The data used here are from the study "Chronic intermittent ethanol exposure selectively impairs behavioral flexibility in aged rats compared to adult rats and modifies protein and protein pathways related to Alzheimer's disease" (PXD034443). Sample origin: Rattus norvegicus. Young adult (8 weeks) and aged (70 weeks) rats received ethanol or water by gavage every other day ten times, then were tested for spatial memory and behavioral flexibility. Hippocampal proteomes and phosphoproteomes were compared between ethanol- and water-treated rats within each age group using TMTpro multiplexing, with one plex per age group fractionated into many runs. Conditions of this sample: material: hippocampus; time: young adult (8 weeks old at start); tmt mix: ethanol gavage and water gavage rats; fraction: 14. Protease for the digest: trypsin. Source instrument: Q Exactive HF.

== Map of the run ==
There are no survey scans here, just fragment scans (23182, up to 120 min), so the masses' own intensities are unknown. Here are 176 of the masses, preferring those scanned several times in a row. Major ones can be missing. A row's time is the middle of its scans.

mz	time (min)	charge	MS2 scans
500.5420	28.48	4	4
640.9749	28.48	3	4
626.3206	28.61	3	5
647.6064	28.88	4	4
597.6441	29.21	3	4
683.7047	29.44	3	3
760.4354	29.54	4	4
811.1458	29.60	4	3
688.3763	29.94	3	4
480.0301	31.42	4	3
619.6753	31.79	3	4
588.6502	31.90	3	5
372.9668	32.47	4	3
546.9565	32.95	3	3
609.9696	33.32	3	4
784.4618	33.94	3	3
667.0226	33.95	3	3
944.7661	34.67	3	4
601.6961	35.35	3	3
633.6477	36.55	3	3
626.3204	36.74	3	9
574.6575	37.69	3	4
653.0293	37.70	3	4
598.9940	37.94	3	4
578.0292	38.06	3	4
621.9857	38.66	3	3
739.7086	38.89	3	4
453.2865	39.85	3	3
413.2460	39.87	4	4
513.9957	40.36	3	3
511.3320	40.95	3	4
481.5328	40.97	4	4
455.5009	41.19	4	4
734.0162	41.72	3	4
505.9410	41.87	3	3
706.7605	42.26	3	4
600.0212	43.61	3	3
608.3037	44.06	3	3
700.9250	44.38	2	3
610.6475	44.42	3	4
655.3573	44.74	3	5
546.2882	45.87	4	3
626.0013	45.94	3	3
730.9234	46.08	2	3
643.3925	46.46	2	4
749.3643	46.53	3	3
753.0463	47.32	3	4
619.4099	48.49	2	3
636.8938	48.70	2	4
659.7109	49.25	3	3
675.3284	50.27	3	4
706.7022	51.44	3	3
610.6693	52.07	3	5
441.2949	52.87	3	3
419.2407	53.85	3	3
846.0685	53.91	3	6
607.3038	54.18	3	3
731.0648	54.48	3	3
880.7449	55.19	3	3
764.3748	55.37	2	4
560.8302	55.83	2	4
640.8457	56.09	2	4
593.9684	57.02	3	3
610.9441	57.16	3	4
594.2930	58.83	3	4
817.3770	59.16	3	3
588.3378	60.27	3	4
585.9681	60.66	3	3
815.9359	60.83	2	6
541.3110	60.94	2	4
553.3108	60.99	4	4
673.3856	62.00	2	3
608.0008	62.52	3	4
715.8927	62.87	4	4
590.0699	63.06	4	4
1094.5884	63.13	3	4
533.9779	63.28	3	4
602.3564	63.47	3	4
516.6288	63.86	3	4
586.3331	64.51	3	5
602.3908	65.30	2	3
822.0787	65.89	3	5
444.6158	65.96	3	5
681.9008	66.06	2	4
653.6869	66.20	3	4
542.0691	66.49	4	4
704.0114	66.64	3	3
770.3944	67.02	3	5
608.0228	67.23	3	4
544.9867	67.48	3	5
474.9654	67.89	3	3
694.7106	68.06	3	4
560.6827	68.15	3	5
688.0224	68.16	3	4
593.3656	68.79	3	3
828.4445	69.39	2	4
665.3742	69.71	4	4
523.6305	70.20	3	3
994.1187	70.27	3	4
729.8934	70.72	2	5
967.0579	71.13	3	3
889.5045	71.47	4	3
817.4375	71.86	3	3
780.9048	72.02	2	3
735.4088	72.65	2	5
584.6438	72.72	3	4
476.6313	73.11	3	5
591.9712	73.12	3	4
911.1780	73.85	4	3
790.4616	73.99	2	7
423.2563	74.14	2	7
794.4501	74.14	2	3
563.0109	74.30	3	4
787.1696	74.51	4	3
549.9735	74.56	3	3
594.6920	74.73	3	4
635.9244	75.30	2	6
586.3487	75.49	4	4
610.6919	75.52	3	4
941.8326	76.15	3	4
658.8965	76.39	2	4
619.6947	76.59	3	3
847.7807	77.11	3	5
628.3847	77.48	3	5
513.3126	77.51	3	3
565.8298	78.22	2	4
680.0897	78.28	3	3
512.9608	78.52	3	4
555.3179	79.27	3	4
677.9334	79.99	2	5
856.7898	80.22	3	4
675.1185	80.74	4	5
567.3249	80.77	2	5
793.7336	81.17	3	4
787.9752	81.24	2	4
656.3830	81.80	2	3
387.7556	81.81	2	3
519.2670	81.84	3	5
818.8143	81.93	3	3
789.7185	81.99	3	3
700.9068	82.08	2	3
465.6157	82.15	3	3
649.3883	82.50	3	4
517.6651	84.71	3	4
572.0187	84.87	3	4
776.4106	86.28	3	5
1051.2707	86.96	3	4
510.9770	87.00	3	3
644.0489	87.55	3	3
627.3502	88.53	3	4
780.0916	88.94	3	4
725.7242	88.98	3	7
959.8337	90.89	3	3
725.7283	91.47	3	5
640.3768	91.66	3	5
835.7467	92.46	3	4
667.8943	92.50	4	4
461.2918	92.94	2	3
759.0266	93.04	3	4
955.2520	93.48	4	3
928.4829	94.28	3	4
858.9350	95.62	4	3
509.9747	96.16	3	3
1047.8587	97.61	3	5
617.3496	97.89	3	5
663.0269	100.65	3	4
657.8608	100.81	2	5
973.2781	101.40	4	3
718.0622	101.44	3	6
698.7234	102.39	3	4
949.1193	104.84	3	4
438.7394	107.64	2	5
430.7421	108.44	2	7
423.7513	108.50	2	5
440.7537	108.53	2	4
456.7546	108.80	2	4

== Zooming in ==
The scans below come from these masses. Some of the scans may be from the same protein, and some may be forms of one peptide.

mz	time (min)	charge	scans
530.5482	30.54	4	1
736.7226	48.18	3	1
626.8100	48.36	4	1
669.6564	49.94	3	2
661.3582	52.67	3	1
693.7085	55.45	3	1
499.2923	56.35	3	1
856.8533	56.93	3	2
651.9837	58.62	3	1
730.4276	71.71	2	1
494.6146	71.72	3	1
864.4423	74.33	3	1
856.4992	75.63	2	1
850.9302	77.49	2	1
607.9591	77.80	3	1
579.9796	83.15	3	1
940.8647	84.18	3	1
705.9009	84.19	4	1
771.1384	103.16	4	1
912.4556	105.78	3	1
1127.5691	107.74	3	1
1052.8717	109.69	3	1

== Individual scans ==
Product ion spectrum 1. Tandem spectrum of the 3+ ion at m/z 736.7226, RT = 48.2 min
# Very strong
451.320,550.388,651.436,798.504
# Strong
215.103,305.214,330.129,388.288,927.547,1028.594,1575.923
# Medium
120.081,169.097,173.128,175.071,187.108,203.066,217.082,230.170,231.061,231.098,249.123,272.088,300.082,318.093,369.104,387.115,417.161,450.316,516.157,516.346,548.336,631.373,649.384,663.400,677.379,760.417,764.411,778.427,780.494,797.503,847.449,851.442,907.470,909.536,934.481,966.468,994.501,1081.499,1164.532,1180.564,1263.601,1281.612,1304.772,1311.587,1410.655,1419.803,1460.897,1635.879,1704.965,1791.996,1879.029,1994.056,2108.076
Candidate: VDDSSEDK(+304.21)TEFTVK(+304.21)
Confidence: almost certain
Peak assignments:
mz,ion
451.320,y1
798.504,y4
651.436,y3
550.388,y2
305.214,tag ion
927.547,y5
1028.594,y6
330.129,b3
215.103,b2
1575.923,y8
764.411,SEDK(+304.21) internal
1460.897,y7
778.427,EDK(+304.21)T internal
1791.996,y10
548.336,DK(+304.21) internal
120.081,imm F
1704.965,y9
677.379,EDK(+304.21) internal
631.373,DK(+304.21)T-H2O internal
187.108,a2
1180.564,b8
231.061,DD internal
318.093,DDS internal
909.536,y5-H2O
203.066,DS internal
649.384,DK(+304.21)T internal
231.098,TE internal
300.082,DDS-H2O internal
780.494,y4-H2O
417.161,b4
1263.601,b9-H2O
249.123,FT internal
1410.655,b10
175.071,SS internal
1994.056,y12
1281.612,b9
663.400,K(+304.21)TE internal
1879.029,y11
217.082,SE internal

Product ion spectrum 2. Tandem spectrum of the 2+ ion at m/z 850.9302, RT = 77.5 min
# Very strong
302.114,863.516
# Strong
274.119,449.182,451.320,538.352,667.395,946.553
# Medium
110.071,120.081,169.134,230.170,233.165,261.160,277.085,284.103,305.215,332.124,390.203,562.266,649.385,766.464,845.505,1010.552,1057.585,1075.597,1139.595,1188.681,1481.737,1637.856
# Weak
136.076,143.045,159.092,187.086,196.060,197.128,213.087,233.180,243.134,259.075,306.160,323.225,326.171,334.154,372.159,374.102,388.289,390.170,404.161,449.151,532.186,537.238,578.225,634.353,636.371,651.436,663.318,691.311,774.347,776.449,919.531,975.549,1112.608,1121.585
Candidate: DWFIEM(+15.99)PVESK(+304.21)
Confidence: almost certain
Peak assignments:
mz,ion
863.516,y5
302.114,b2
667.395,y3
538.352,y2
449.182,b3
274.119,a2
946.553,y6-CH4SO
451.320,y1
120.081,imm F
1075.597,y7-CH4SO
766.464,y4
1010.552,y6
233.165,FI-CO internal
284.103,b2-H2O
169.134,PV-CO internal
649.385,y3-H2O
390.203,FIE internal
1139.595,y7
562.266,b4
277.085,EM(+15.99) internal
261.160,FI internal
845.505,y5-H2O
305.215,tag ion
1188.681,y8-CH4SO
691.311,b5
159.092,imm W
390.170,IEM(+15.99) internal
197.128,PV internal
326.171,PVE internal
334.154,WF internal
243.134,IE internal
259.075,EM(+15.99)-H2O internal
537.238,FIEM(+15.99) internal
372.159,IEM(+15.99)-H2O internal
774.347,b6-CH4SO
1121.585,y7-H2O
306.160,WF-CO internal
663.318,a5

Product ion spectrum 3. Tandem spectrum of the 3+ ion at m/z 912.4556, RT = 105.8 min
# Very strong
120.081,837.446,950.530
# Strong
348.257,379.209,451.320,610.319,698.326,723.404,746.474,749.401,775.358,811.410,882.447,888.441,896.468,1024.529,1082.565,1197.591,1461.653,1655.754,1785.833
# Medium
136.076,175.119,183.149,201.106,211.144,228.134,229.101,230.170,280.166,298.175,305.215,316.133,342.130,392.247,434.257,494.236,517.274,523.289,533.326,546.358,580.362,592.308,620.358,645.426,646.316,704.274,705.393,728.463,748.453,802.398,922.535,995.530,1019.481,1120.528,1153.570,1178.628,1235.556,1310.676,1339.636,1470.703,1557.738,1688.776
Candidate: (+304.21)-SMSINLPMSC(+57.02)LDSIALGFN(+0.98)FGR
Confidence: almost certain
Peak assignments:
mz,ion
950.530,b6
837.446,b5
120.081,imm F
882.447,y8
379.209,y3
698.326,y6
723.404,b4
610.319,b3
1197.591,y11
1082.565,y10
811.410,y7
1785.833,y16
523.289,b2
175.119,y1
922.535,a6
183.149,LP-CO internal
704.274,PMSC(+57.02)LD internal
1557.738,y14
995.530,y9
1310.676,y12
494.236,y4
1470.703,y13
592.308,b3-H2O
201.106,PM-CO internal
1178.628,b8
316.133,PMS internal
705.393,b4-H2O
305.215,tag ion
211.144,LP internal
229.101,PM internal
228.134,IN internal
1688.776,y15
392.247,b1

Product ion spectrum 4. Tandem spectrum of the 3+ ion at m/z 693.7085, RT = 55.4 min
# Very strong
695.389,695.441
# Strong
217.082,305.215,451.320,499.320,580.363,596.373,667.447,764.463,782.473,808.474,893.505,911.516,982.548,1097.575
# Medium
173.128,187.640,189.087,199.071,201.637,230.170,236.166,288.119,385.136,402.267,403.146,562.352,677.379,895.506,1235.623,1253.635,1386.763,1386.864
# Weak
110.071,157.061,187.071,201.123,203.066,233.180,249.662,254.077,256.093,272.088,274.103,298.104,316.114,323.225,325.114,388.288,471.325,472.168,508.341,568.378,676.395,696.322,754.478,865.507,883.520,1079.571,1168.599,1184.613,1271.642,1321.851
Candidate: (+304.21)-PPPVSEADSSIDEK(+304.21)
Confidence: almost certain
Peak assignments:
mz,ion
695.441,b4
695.389,y3
764.463,b5-H2O
782.473,b5
451.320,y1
499.320,b2
596.373,b3
580.363,y2
911.516,b6
808.474,y4
893.505,b6-H2O
217.082,SE internal
982.548,b7
1097.575,b8
667.447,a4
305.215,tag ion
1253.635,b10-H2O
895.506,y5
403.146,SEAD internal
402.267,b1
199.071,SE-H2O internal
562.352,y2-H2O
288.119,SEA internal
677.379,y3-H2O
173.128,SI-CO internal
189.087,SE-CO internal
1184.613,b9
298.104,EAD-H2O internal
187.071,AD internal
471.325,a2
568.378,a3
1079.571,b8-H2O
203.066,DS internal
754.478,a5
883.520,a6
316.114,EAD internal
201.123,SI internal
1168.599,y8
256.093,ADS-H2O internal
274.103,ADS internal
1271.642,b10

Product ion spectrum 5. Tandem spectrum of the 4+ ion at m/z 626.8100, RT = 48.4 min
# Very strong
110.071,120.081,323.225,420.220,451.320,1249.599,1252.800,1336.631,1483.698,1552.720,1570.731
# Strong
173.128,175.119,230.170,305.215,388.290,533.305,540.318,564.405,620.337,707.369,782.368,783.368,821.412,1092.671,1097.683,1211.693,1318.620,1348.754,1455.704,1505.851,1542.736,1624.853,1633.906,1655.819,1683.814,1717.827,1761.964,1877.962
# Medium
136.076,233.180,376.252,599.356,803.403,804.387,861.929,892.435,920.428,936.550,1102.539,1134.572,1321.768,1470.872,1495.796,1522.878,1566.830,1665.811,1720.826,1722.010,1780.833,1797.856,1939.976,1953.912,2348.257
Candidate: (+304.21)-GVSGDREEN(+0.98)SFSLNSSISSAR
Confidence: highly likely
Peak assignments:
mz,ion
1570.731,b12
1552.720,b12-H2O
1336.631,b10
1249.599,b9
120.081,imm F
1483.698,b11
420.220,y4
707.369,y7
821.412,y8
620.337,y6
1542.736,a12
1455.704,a11
1683.814,b13
533.305,y5
1318.620,b10-H2O
305.215,tag ion
175.119,y1
1655.819,a13
804.387,y8-NH3
1134.572,b8
1797.856,b14
803.403,y8-H2O
1780.833,b14-NH3
1665.811,b13-H2O
1953.912,b16-H2O

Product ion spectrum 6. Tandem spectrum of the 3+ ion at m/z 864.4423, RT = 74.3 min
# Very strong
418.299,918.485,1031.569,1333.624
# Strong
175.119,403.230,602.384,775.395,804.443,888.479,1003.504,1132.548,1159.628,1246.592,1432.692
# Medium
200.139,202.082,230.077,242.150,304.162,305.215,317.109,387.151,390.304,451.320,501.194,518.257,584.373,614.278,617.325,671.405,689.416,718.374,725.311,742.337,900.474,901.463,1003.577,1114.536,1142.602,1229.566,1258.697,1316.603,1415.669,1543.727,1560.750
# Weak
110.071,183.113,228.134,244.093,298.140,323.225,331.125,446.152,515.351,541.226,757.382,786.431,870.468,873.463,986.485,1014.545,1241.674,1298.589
Candidate: (+304.21)-LPSSDNLQVSNEDLGTVDVER
Confidence: almost certain
Peak assignments:
mz,ion
918.485,b6
418.299,b1
1333.624,y12
1031.569,b7
775.395,y7
888.479,y8
804.443,b5
1432.692,y13
1003.504,y9
403.230,y3
1159.628,b8
602.384,b3
1246.592,y11
175.119,y1
1132.548,y10
518.257,y4
689.416,b4
1316.603,y12-NH3
1258.697,b9
718.374,y6
501.194,PSSDN internal
390.304,a1
1415.669,y13-NH3
617.325,y5
1543.727,y14-NH3
1142.602,b8-NH3
1560.750,y14
614.278,PSSDNL internal
200.139,NL-CO internal
1114.536,y10-H2O
1003.577,a7
305.215,tag ion
671.405,b4-H2O
304.162,y2
387.151,PSSD internal
1229.566,y11-NH3
317.109,SDN internal
584.373,b3-H2O
242.150,LQ internal
900.474,b6-H2O
202.082,SN internal
901.463,b6-NH3
230.077,DN internal
228.134,NL internal
786.431,b5-H2O
1241.674,b9-NH3
446.152,SNED internal
757.382,y7-H2O
515.351,b2
870.468,y8-H2O
986.485,y9-NH3
1014.545,b7-NH3
244.093,NE internal
331.125,SNE internal

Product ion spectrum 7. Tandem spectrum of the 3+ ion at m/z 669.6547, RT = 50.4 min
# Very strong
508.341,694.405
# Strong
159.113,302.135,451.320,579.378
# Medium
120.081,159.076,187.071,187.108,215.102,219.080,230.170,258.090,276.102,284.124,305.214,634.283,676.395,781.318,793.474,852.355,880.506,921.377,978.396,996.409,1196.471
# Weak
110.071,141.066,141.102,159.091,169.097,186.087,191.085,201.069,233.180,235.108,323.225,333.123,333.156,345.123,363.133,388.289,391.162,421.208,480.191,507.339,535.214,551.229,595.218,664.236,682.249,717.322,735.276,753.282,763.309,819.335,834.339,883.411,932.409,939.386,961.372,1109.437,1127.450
Candidate: VSDFGQM(+15.99)ASGMSVDAGK(+304.21)
Confidence: almost certain
Peak assignments:
mz,ion
508.341,y2
694.405,y4
579.378,y3
451.320,y1
159.113,a2
302.135,b3
187.108,b2
159.076,AS internal
996.409,b10
978.396,b10-H2O
781.318,b7
676.395,y4-H2O
793.474,y5
120.081,imm F
1196.471,b12-H2O
852.355,b8
880.506,y6
284.124,b3-H2O
187.071,DA internal
634.283,b6
305.214,tag ion
921.377,b9-H2O
215.102,VD internal
219.080,M(+15.99)A internal
276.102,QM(+15.99) internal
333.123,GQM(+15.99) internal
834.339,b8-H2O
333.156,FGQ internal
939.386,b9
1127.450,b11
1109.437,b11-H2O
480.191,FGQM(+15.99) internal
169.097,b2-H2O
363.133,M(+15.99)ASG internal
932.409,b10-CH4SO
717.322,b7-CH4SO
186.087,GQ internal
141.066,AS-H2O internal
191.085,M(+15.99)A-CO internal
763.309,b7-H2O

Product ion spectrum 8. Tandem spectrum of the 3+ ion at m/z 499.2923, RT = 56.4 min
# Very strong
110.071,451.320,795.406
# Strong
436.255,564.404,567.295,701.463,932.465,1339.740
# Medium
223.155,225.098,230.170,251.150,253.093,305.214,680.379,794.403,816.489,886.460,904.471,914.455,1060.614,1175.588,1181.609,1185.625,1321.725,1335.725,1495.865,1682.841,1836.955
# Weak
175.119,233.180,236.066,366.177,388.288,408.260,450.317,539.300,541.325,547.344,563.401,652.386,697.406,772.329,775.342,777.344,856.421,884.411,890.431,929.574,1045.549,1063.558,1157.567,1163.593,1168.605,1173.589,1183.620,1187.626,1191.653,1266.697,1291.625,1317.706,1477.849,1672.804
Candidate: (+304.21)-MMLDHLK(+304.21)
Confidence: almost certain
Peak assignments:
mz,ion
110.071,imm H
795.406,b4
451.320,y1
564.404,y2
567.295,b2
932.465,b5
436.255,b1
701.463,y3
680.379,b3
904.471,a5
1495.865,precursor
305.214,tag ion
816.489,y4
253.093,DH internal
225.098,DH-CO internal
914.455,b5-H2O
1060.614,y6
223.155,HL-CO internal
251.150,HL internal
929.574,y5
366.177,LDH internal
1045.549,b6
539.300,a2
408.260,a1
652.386,a3

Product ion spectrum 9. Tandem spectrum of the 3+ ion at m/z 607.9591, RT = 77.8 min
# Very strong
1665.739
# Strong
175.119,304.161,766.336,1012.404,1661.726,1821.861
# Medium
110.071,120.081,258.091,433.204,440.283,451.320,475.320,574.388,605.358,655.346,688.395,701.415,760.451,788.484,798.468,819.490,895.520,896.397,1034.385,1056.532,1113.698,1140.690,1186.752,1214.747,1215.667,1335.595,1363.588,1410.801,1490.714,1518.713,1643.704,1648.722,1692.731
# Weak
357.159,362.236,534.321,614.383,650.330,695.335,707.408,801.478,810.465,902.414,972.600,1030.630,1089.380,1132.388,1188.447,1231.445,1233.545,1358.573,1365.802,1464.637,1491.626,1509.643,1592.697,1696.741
Candidate: (+304.21)-GLVVDMDGFEEER with a sodium ion in place of a proton (+21.982 Da); the site is not settled
Confidence: highly likely
Peak assignments:
mz,ion
1821.861,precursor
766.336,y6
175.119,y1
304.161,y2
1012.404,y8
475.320,b2
574.388,b3
1518.713,b11
1056.532,b7
1490.714,a11
120.081,imm F
433.204,y3
1132.388,y9-NH3
362.236,b1
810.465,b5
1231.445,y10-NH3

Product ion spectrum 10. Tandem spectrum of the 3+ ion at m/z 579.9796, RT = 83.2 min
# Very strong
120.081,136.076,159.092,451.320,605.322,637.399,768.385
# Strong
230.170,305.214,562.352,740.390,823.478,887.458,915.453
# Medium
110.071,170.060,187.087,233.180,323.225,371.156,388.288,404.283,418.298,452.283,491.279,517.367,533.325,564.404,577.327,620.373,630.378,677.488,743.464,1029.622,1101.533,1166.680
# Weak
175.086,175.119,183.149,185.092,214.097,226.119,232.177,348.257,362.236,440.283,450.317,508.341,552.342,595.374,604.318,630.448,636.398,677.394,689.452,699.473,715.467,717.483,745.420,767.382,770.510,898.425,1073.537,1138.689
Candidate: (+304.21)-GENYFWWK(+304.21)
Confidence: almost certain
Peak assignments:
mz,ion
159.092,imm W
120.081,imm F
451.320,y1
768.385,b4
605.322,b3
637.399,y2
136.076,imm Y
915.453,b5
740.390,a4
887.458,a5
823.478,y3
305.214,tag ion
491.279,b2
620.373,y2-NH3
1101.533,b6
577.327,a3
1073.537,a6
362.236,b1
898.425,b5-NH3

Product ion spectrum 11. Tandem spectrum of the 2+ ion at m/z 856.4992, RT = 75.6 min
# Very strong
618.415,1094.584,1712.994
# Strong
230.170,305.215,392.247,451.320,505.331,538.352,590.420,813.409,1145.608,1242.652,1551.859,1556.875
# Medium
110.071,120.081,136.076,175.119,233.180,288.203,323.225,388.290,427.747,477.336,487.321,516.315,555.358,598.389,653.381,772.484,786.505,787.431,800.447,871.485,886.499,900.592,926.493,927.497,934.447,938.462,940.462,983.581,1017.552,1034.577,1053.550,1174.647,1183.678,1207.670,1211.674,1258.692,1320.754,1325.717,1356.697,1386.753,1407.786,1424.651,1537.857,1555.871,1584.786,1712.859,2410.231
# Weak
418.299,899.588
Candidate: (+304.21)-SLLPALC(+57.02)DSK(+304.21)
Confidence: almost certain
Peak assignments:
mz,ion
1094.584,y7
618.415,b3
505.331,b2
538.352,y2
392.247,b1
813.409,y4
451.320,y1
305.215,tag ion
590.420,a3
786.505,b5
1174.647,b8
1207.670,y8
477.336,a2
653.381,y3
927.497,y5 iso1
487.321,b2-H2O
926.493,y5
1320.754,y9
899.588,b6

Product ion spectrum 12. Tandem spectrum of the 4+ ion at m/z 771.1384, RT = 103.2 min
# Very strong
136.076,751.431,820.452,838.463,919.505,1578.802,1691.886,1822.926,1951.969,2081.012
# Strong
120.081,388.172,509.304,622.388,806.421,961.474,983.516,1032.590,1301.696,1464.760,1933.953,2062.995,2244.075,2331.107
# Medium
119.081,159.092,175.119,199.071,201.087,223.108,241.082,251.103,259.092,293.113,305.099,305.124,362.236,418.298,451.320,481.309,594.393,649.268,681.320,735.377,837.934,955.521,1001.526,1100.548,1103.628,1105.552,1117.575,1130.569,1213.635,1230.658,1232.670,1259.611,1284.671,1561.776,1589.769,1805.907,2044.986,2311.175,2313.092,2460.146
Candidate: (+304.21)-GFLESYEEMLNYALRPETWATTR
Confidence: almost certain
Peak assignments:
mz,ion
1951.969,y16
2081.012,y17
136.076,imm Y
1691.886,y14
1578.802,y13
1822.926,y15
838.463,b5
820.452,b5-H2O
751.431,b4
622.388,b3
509.304,b2
1464.760,y12
961.474,y8
2062.995,y17-H2O
2331.107,y19
2244.075,y18
1301.696,y11
1933.953,y16-H2O
983.516,b6-H2O
120.081,imm F
1259.611,b8
223.108,SY-CO internal
1130.569,b7
1001.526,b6
175.119,y1
259.092,EE internal
1561.776,y13-NH3
1230.658,y10
293.113,YE internal
1117.575,y9
735.377,y6
1100.548,y9-NH3
1284.671,y11-NH3
2313.092,y19-H2O
362.236,b1
1213.635,y10-NH3
1805.907,y15-NH3
159.092,imm W
251.103,SY internal
2460.146,y20
594.393,a3
837.934,y14-NH3++
481.309,a2
241.082,EE-H2O internal

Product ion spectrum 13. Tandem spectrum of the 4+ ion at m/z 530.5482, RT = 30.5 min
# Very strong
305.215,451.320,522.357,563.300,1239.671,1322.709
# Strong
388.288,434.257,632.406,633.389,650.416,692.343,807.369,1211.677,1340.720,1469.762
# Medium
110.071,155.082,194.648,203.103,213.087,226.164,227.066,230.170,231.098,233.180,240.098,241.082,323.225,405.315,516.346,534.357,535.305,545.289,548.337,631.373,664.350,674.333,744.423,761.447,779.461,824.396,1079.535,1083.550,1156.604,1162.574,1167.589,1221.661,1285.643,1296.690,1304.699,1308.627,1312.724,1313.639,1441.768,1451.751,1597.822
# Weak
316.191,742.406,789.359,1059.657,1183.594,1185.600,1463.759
Candidate: (+304.21)-EEEDK(+304.21)TEQAK(+304.21)
Confidence: almost certain
Peak assignments:
mz,ion
1239.671,b5
451.320,y1
522.357,y2
563.300,b2
305.215,tag ion
1322.709,b6-H2O
434.257,b1
1340.720,b6
650.416,y3
807.369,b4
1469.762,b7
692.343,b3
633.389,y3-NH3
632.406,y3-H2O
1211.677,a5
1312.724,a6
1221.661,b5-H2O
1441.768,a7
516.346,K(+304.21)T-H2O internal
231.098,TE internal
548.337,DK(+304.21) internal
1451.751,b7-H2O
203.103,TE-CO internal
779.461,y4
535.305,a2
761.447,y4-H2O
545.289,b2-H2O
664.350,a3
674.333,b3-H2O
226.164,y1++
213.087,TE-H2O internal
534.357,K(+304.21)T internal
1597.822,b8
789.359,b4-H2O

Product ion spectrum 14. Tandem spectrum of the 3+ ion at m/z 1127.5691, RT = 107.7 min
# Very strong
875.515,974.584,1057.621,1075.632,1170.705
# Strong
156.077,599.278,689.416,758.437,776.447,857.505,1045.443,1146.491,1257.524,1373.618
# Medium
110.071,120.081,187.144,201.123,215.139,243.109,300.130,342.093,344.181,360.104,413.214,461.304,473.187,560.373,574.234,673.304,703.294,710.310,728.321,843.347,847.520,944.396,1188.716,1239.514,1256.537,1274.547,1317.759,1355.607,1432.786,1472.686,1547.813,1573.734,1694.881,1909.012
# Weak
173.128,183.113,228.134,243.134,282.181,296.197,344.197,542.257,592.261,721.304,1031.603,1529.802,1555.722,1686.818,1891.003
Candidate: (+304.21)-GVVESVVTIEDDFITVVQTTTDEGELGSH
Confidence: almost certain
Peak assignments:
mz,ion
974.584,b7
1057.621,b8-H2O
875.515,b6
1170.705,b9-H2O
1075.632,b8
857.505,b6-H2O
776.447,b5
758.437,b5-H2O
1373.618,y13
1146.491,y11
689.416,b4
156.077,y1
599.278,y6
1045.443,y10
1257.524,y12-NH3
413.214,y4
1547.813,b12
1573.734,y15
1317.759,b10
120.081,imm F
300.130,y3
944.396,y9
560.373,b3
1188.716,b9
728.321,y7
843.347,y8
1274.547,y12
461.304,b2
215.139,TI internal
1694.881,b13
473.187,IEDD internal
360.104,EDD internal
1472.686,y14
1355.607,y13-H2O
847.520,a6
187.144,TI-CO internal
243.109,y2
710.310,y7-H2O
201.123,VT internal
110.071,imm H
1432.786,b11
1909.012,b15
1256.537,y12-H2O
342.093,EDD-H2O internal
344.181,TIE internal
243.134,IE internal
542.257,y5
1686.818,y16
1555.722,y15-H2O
183.113,VT-H2O internal
173.128,VT-CO internal
1891.003,b15-H2O
1529.802,b12-H2O
228.134,VQ internal

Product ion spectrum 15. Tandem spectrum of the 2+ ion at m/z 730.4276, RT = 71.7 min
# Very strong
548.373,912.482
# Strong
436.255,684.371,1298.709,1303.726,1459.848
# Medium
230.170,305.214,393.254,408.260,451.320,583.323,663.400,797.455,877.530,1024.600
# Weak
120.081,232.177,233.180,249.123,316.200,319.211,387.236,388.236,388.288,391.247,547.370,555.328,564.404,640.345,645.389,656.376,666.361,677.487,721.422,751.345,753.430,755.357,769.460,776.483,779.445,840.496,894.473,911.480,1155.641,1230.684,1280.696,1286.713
Candidate: (+304.21)-MFTIDPK(+304.21)
Confidence: almost certain
Peak assignments:
mz,ion
548.373,y2
912.482,b5
1459.848,precursor
436.255,b1
684.371,b3
583.323,b2
797.455,b4
663.400,y3
305.214,tag ion
451.320,y1
408.260,a1
1024.600,y6
877.530,y5
769.460,a4
666.361,b3-H2O
779.445,b4-H2O
776.483,y4
656.376,a3
555.328,a2
120.081,imm F
721.422,precursor-H2O++
894.473,b5-H2O
249.123,FT internal
645.389,y3-H2O

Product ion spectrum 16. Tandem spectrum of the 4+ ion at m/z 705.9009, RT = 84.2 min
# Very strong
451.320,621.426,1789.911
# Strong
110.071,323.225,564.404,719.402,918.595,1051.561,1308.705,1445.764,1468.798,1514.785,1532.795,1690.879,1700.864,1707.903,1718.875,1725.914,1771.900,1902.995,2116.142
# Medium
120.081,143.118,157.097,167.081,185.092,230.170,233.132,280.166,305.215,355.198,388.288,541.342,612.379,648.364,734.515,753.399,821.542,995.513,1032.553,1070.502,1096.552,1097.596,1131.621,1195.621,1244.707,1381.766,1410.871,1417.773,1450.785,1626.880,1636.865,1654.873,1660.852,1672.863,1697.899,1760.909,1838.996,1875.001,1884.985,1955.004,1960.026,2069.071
Candidate: (+304.21)-M(+15.99)LISSEDVLHSWAIPSLGLK(+304.21)
Confidence: almost certain
Peak assignments:
mz,ion
451.320,y1
1789.911,b13
621.426,y3
1532.795,b11
1902.995,b14
1771.900,b13-H2O
564.404,y2
1445.764,b10
1308.705,b9
1725.914,b13-CH4SO
918.595,y6
1718.875,b12
1514.785,b11-H2O
110.071,imm H
1700.864,b12-H2O
1690.879,a12
1468.798,b11-CH4SO
821.542,y5
185.092,PS internal
167.081,PS-H2O internal
1838.996,b14-CH4SO
1244.707,b9-CH4SO
1654.873,b12-CH4SO
1381.766,b10-CH4SO
734.515,y4
1195.621,b8
305.215,tag ion
157.097,PS-CO internal
1417.773,a10
1875.001,a14
1096.552,b7
2069.071,b16-H2O
1131.621,b8-CH4SO
1884.985,b14-H2O
1032.553,b7-CH4SO
355.198,PSLG internal

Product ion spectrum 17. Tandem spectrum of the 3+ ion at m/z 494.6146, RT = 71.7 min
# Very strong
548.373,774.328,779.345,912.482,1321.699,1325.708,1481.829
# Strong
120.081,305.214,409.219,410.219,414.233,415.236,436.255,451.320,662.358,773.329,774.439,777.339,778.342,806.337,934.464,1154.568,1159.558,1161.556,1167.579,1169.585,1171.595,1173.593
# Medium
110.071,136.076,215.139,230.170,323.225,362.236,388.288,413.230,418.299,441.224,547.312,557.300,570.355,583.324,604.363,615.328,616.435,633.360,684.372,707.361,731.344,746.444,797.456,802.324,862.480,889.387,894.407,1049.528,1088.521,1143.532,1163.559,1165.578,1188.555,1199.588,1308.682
Candidate: (+304.21)-MFTIDPK(+304.21) with a sodium ion in place of a proton (+21.982 Da); the site is not settled
Confidence: about even
Peak assignments:
mz,ion
1481.829,precursor
548.373,y2
934.464,b5
120.081,imm F
451.320,y1
305.214,tag ion
436.255,b1
684.372,b3
583.324,b2
797.456,b4

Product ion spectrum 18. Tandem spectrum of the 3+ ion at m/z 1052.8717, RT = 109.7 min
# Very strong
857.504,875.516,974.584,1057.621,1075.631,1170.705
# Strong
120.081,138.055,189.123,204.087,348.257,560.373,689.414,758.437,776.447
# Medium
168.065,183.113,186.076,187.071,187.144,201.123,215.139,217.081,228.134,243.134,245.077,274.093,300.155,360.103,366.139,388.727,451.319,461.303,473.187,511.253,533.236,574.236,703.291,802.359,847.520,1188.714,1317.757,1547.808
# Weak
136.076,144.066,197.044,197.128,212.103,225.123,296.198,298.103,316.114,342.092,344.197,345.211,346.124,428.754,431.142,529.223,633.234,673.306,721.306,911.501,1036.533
Against scan 14, this peptide measures about 224.09 Da lighter. Shared peaks include scan 14's b4, b5, b6, b7, b8, b9, b10 and b12. Shifted by that mass: scan 14's y4 to 189.123 (y2 here).
Candidate: (+304.21)-GVVESVVTIEDDFITVVQTTTDEGELG
Confidence: highly likely
Peak assignments:
mz,ion
875.516,b6
974.584,b7
1057.621,b8-H2O
1170.705,b9-H2O
1075.631,b8
857.504,b6-H2O
758.437,b5-H2O
776.447,b5
689.414,b4
189.123,y2
560.373,b3
120.081,imm F
1317.757,b10
1188.714,b9
1547.808,b12
461.303,b2
187.144,TI-CO internal
215.139,TI internal
473.187,IEDD internal
243.134,IE internal
847.520,a6
201.123,VT internal
360.103,EDD internal
183.113,VT-H2O internal
245.077,ED internal
217.081,ES internal
187.071,EG internal
228.134,VQ internal
300.155,y3-H2O
298.103,EGE-H2O internal
316.114,EGE internal
197.128,TI-H2O internal
431.142,DEGE internal
346.124,TDE internal
225.123,IE-H2O internal
342.092,EDD-H2O internal

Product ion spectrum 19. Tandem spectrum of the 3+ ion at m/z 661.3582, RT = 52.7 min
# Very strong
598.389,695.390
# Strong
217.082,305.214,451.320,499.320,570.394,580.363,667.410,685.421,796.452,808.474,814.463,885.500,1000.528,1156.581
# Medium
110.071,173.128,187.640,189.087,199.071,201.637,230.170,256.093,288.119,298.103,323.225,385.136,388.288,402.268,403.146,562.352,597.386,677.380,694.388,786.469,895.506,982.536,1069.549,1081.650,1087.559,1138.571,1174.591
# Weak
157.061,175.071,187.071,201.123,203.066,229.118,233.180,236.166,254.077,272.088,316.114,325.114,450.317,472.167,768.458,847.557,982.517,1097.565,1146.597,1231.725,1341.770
Relative to scan 4, the neutral mass is about 97.05 Da lighter. Recurring here: that scan's b1, b2, y1, y2, y3, y4 and y5. Moved by the same mass: that scan's b4 to 598.389 (b3 here), b5 to 685.421 (b4 here), b6 to 814.463 (b5 here), b7 to 885.500 (b6 here), b8 to 1000.528 (b7 here).
Candidate: (+304.21)-PPVSEADSSIDEK(+304.21)
Confidence: almost certain
Peak assignments:
mz,ion
695.390,y3
598.389,b3
451.320,y1
814.463,b5
667.410,b4-H2O
685.421,b4
580.363,y2
796.452,b5-H2O
1156.581,b9-H2O
885.500,b6
808.474,y4
217.082,SE internal
1000.528,b7
305.214,tag ion
570.394,a3
499.320,b2
403.146,SEAD internal
562.352,y2-H2O
895.506,y5
199.071,SE-H2O internal
173.128,SI-CO internal
1087.559,b8
677.380,y3-H2O
402.268,b1
1174.591,b9
1069.549,b8-H2O
982.536,y6
288.119,SEA internal
189.087,SE-CO internal
786.469,a5
298.103,EAD-H2O internal
187.071,AD internal
1097.565,y7
157.061,SS-H2O internal
201.123,SI internal
316.114,EAD internal
203.066,DS internal
982.517,b7-H2O
229.118,ID internal
1146.597,a9
175.071,SS internal

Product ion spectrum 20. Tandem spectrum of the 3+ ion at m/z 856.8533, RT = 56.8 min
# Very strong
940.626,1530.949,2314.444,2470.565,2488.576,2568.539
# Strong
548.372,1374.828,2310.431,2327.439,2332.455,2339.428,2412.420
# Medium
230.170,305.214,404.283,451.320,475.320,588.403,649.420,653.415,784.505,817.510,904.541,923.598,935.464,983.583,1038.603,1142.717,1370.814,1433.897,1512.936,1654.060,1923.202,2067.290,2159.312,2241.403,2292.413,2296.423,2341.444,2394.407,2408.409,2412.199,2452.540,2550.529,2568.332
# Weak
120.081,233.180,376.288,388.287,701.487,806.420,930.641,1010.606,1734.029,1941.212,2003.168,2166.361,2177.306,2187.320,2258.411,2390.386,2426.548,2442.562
Candidate: (+304.21)-VAIIRT(+79.97)PPK(+304.21)SPATPK(+304.21)
Confidence: highly likely
Peak assignments:
mz,ion
940.626,b6-H3PO4
1530.949,y9
2568.539,precursor
548.372,y2
1038.603,b6
817.510,y5
404.283,b1
1923.202,b13-H3PO4
1433.897,y8
305.214,tag ion
451.320,y1
1654.060,b10-H3PO4
904.541,y6
588.403,b3
475.320,b2
649.420,y3
2067.290,y14-H3PO4
1512.936,y9-H2O
1734.029,b10-H2O
2003.168,b13-H2O
701.487,b4
376.288,a1
1010.606,a6

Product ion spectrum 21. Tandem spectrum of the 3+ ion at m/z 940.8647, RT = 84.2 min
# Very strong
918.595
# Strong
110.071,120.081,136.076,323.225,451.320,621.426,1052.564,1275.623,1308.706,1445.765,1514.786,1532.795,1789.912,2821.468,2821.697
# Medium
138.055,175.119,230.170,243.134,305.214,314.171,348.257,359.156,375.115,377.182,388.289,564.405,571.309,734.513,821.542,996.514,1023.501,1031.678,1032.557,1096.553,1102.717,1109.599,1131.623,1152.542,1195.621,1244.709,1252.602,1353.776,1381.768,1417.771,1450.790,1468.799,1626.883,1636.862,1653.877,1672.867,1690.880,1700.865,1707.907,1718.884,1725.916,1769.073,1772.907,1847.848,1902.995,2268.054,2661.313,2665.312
Same neutral mass as scan 16, at another charge and at about the same time. Shared peaks include scan 16's b13, b14, y1, y2, y3, y4, y5 and y6.
Candidate: (+304.21)-M(+15.99)LISSEDVLHSWAIPSLGLK(+304.21)
Confidence: almost certain
Peak assignments:
mz,ion
918.595,y6
110.071,imm H
451.320,y1
1532.795,b11
1308.706,b9
1789.912,b13
621.426,y3
1514.786,b11-H2O
1445.765,b10
1468.799,b11-CH4SO
1725.916,b13-CH4SO
1244.709,b9-CH4SO
1195.621,b8
1700.865,b12-H2O
1690.880,a12
1381.768,b10-CH4SO
1096.553,b7
305.214,tag ion
1031.678,y7
1131.623,b8-CH4SO
821.542,y5
1718.884,b12
1417.771,a10
734.513,y4
1032.557,b7-CH4SO
564.405,y2
1102.717,y8
1902.995,b14

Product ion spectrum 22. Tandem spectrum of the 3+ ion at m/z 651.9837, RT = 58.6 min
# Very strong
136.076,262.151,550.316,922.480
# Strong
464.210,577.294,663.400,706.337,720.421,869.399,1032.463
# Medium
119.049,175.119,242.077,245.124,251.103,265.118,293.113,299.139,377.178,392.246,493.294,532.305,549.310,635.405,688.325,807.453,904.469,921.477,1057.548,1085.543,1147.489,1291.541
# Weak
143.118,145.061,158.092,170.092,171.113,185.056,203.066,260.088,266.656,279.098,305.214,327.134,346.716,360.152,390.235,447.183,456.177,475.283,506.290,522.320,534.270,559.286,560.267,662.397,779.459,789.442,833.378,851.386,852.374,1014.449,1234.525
Candidate: (+304.21)-STGLGSDYYELSDSR
Confidence: almost certain
Peak assignments:
mz,ion
136.076,imm Y
922.480,b7
262.151,y2
550.316,b3
869.399,y7
706.337,y6
663.400,b4
577.294,y5
720.421,b5
464.210,y4
1032.463,y8
1085.543,b8
635.405,a4
904.469,b7-H2O
242.077,GSD-H2O internal
293.113,YE internal
1147.489,y9
688.325,y6-H2O
493.294,b2
299.139,YY-CO internal
392.246,b1
175.119,y1
807.453,b6
377.178,y3
251.103,DY-CO internal
1291.541,y11
1057.548,a8
245.124,y2-NH3
532.305,b3-H2O
265.118,YE-CO internal
158.092,y1-NH3
203.066,SD internal
260.088,GSD internal
447.183,y4-NH3
1234.525,y10
475.283,b2-H2O
327.134,YY internal
360.152,y3-NH3
789.442,b6-H2O
145.061,GS internal
456.177,YYE internal
1014.449,y8-H2O
305.214,tag ion
171.113,GL internal
779.459,a6
851.386,y7-H2O
560.267,y5-NH3
185.056,SD-H2O internal
279.098,DY internal
143.118,GL-CO internal
522.320,a3
559.286,y5-H2O
852.374,y7-NH3

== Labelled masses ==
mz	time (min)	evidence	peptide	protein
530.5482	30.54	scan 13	(+304.21)-EEEDK(+304.21)TEQAK(+304.21)	Map2
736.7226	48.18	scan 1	VDDSSEDK(+304.21)TEFTVK(+304.21)	Aars1
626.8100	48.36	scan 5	(+304.21)-GVSGDREEN(+0.98)SFSLNSSISSAR	Map2
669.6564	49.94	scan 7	VSDFGQM(+15.99)ASGMSVDAGK(+304.21)	Map2
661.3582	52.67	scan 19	(+304.21)-PPVSEADSSIDEK(+304.21)	Map2
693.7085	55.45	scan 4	(+304.21)-PPPVSEADSSIDEK(+304.21)	Map2
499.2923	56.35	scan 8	(+304.21)-MMLDHLK(+304.21)	Idh3g
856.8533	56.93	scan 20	(+304.21)-VAIIRT(+79.97)PPK(+304.21)SPATPK(+304.21)	Map2
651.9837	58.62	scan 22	(+304.21)-STGLGSDYYELSDSR	Map2
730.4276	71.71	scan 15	(+304.21)-MFTIDPK(+304.21)	Map2
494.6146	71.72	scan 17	(+304.21)-MFTIDPK(+304.21) + a sodium ion in place of a proton (+21.982 Da) (site open) (only a guess)	Map2, if the peptide is right
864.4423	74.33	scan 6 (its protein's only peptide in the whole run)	(+304.21)-LPSSDNLQVSNEDLGTVDVER	Chrm3 (rests on one peptide)
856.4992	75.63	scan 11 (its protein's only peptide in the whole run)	(+304.21)-SLLPALC(+57.02)DSK(+304.21)	Apex1 (rests on one peptide)
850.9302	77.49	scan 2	DWFIEM(+15.99)PVESK(+304.21)	Map2
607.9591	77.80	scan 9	(+304.21)-GLVVDMDGFEEER + a sodium ion in place of a proton (+21.982 Da) (site open)	Aars1
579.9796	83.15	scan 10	(+304.21)-GENYFWWK(+304.21)	Nudt18
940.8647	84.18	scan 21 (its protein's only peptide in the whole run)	(+304.21)-M(+15.99)LISSEDVLHSWAIPSLGLK(+304.21)	Mt-co2 (rests on one peptide)
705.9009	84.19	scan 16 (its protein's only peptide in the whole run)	(+304.21)-M(+15.99)LISSEDVLHSWAIPSLGLK(+304.21)	Mt-co2 (rests on one peptide)
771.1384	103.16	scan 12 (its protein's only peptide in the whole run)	(+304.21)-GFLESYEEMLNYALRPETWATTR	Miga2 (rests on one peptide)
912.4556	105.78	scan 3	(+304.21)-SMSINLPMSC(+57.02)LDSIALGFN(+0.98)FGR	Map2
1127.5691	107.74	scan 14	(+304.21)-GVVESVVTIEDDFITVVQTTTDEGELGSH	Map2
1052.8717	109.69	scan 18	(+304.21)-GVVESVVTIEDDFITVVQTTTDEGELG	Map2

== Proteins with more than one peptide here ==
- Scans 1 and 9: 2 peptides of Alanine--tRNA ligase, cytoplasmic (Aars1, P50475). These scans cover residues 433-445 and 551-564 of its 968 residues.
- Scans 2, 3, 4, 5, 7, 13, 14, 15, 18, 19, 20 and 22: 12 peptides of Microtubule-associated protein 2 (Map2, P15146). These scans cover residues 264-274, 585-599, 662-668, 702-723, 768-777, 1057-1073, 1183-1196, 1286-1314, 1560-1580 and 1647-1661 of its 1861 residues. Scan 17 may belong here too.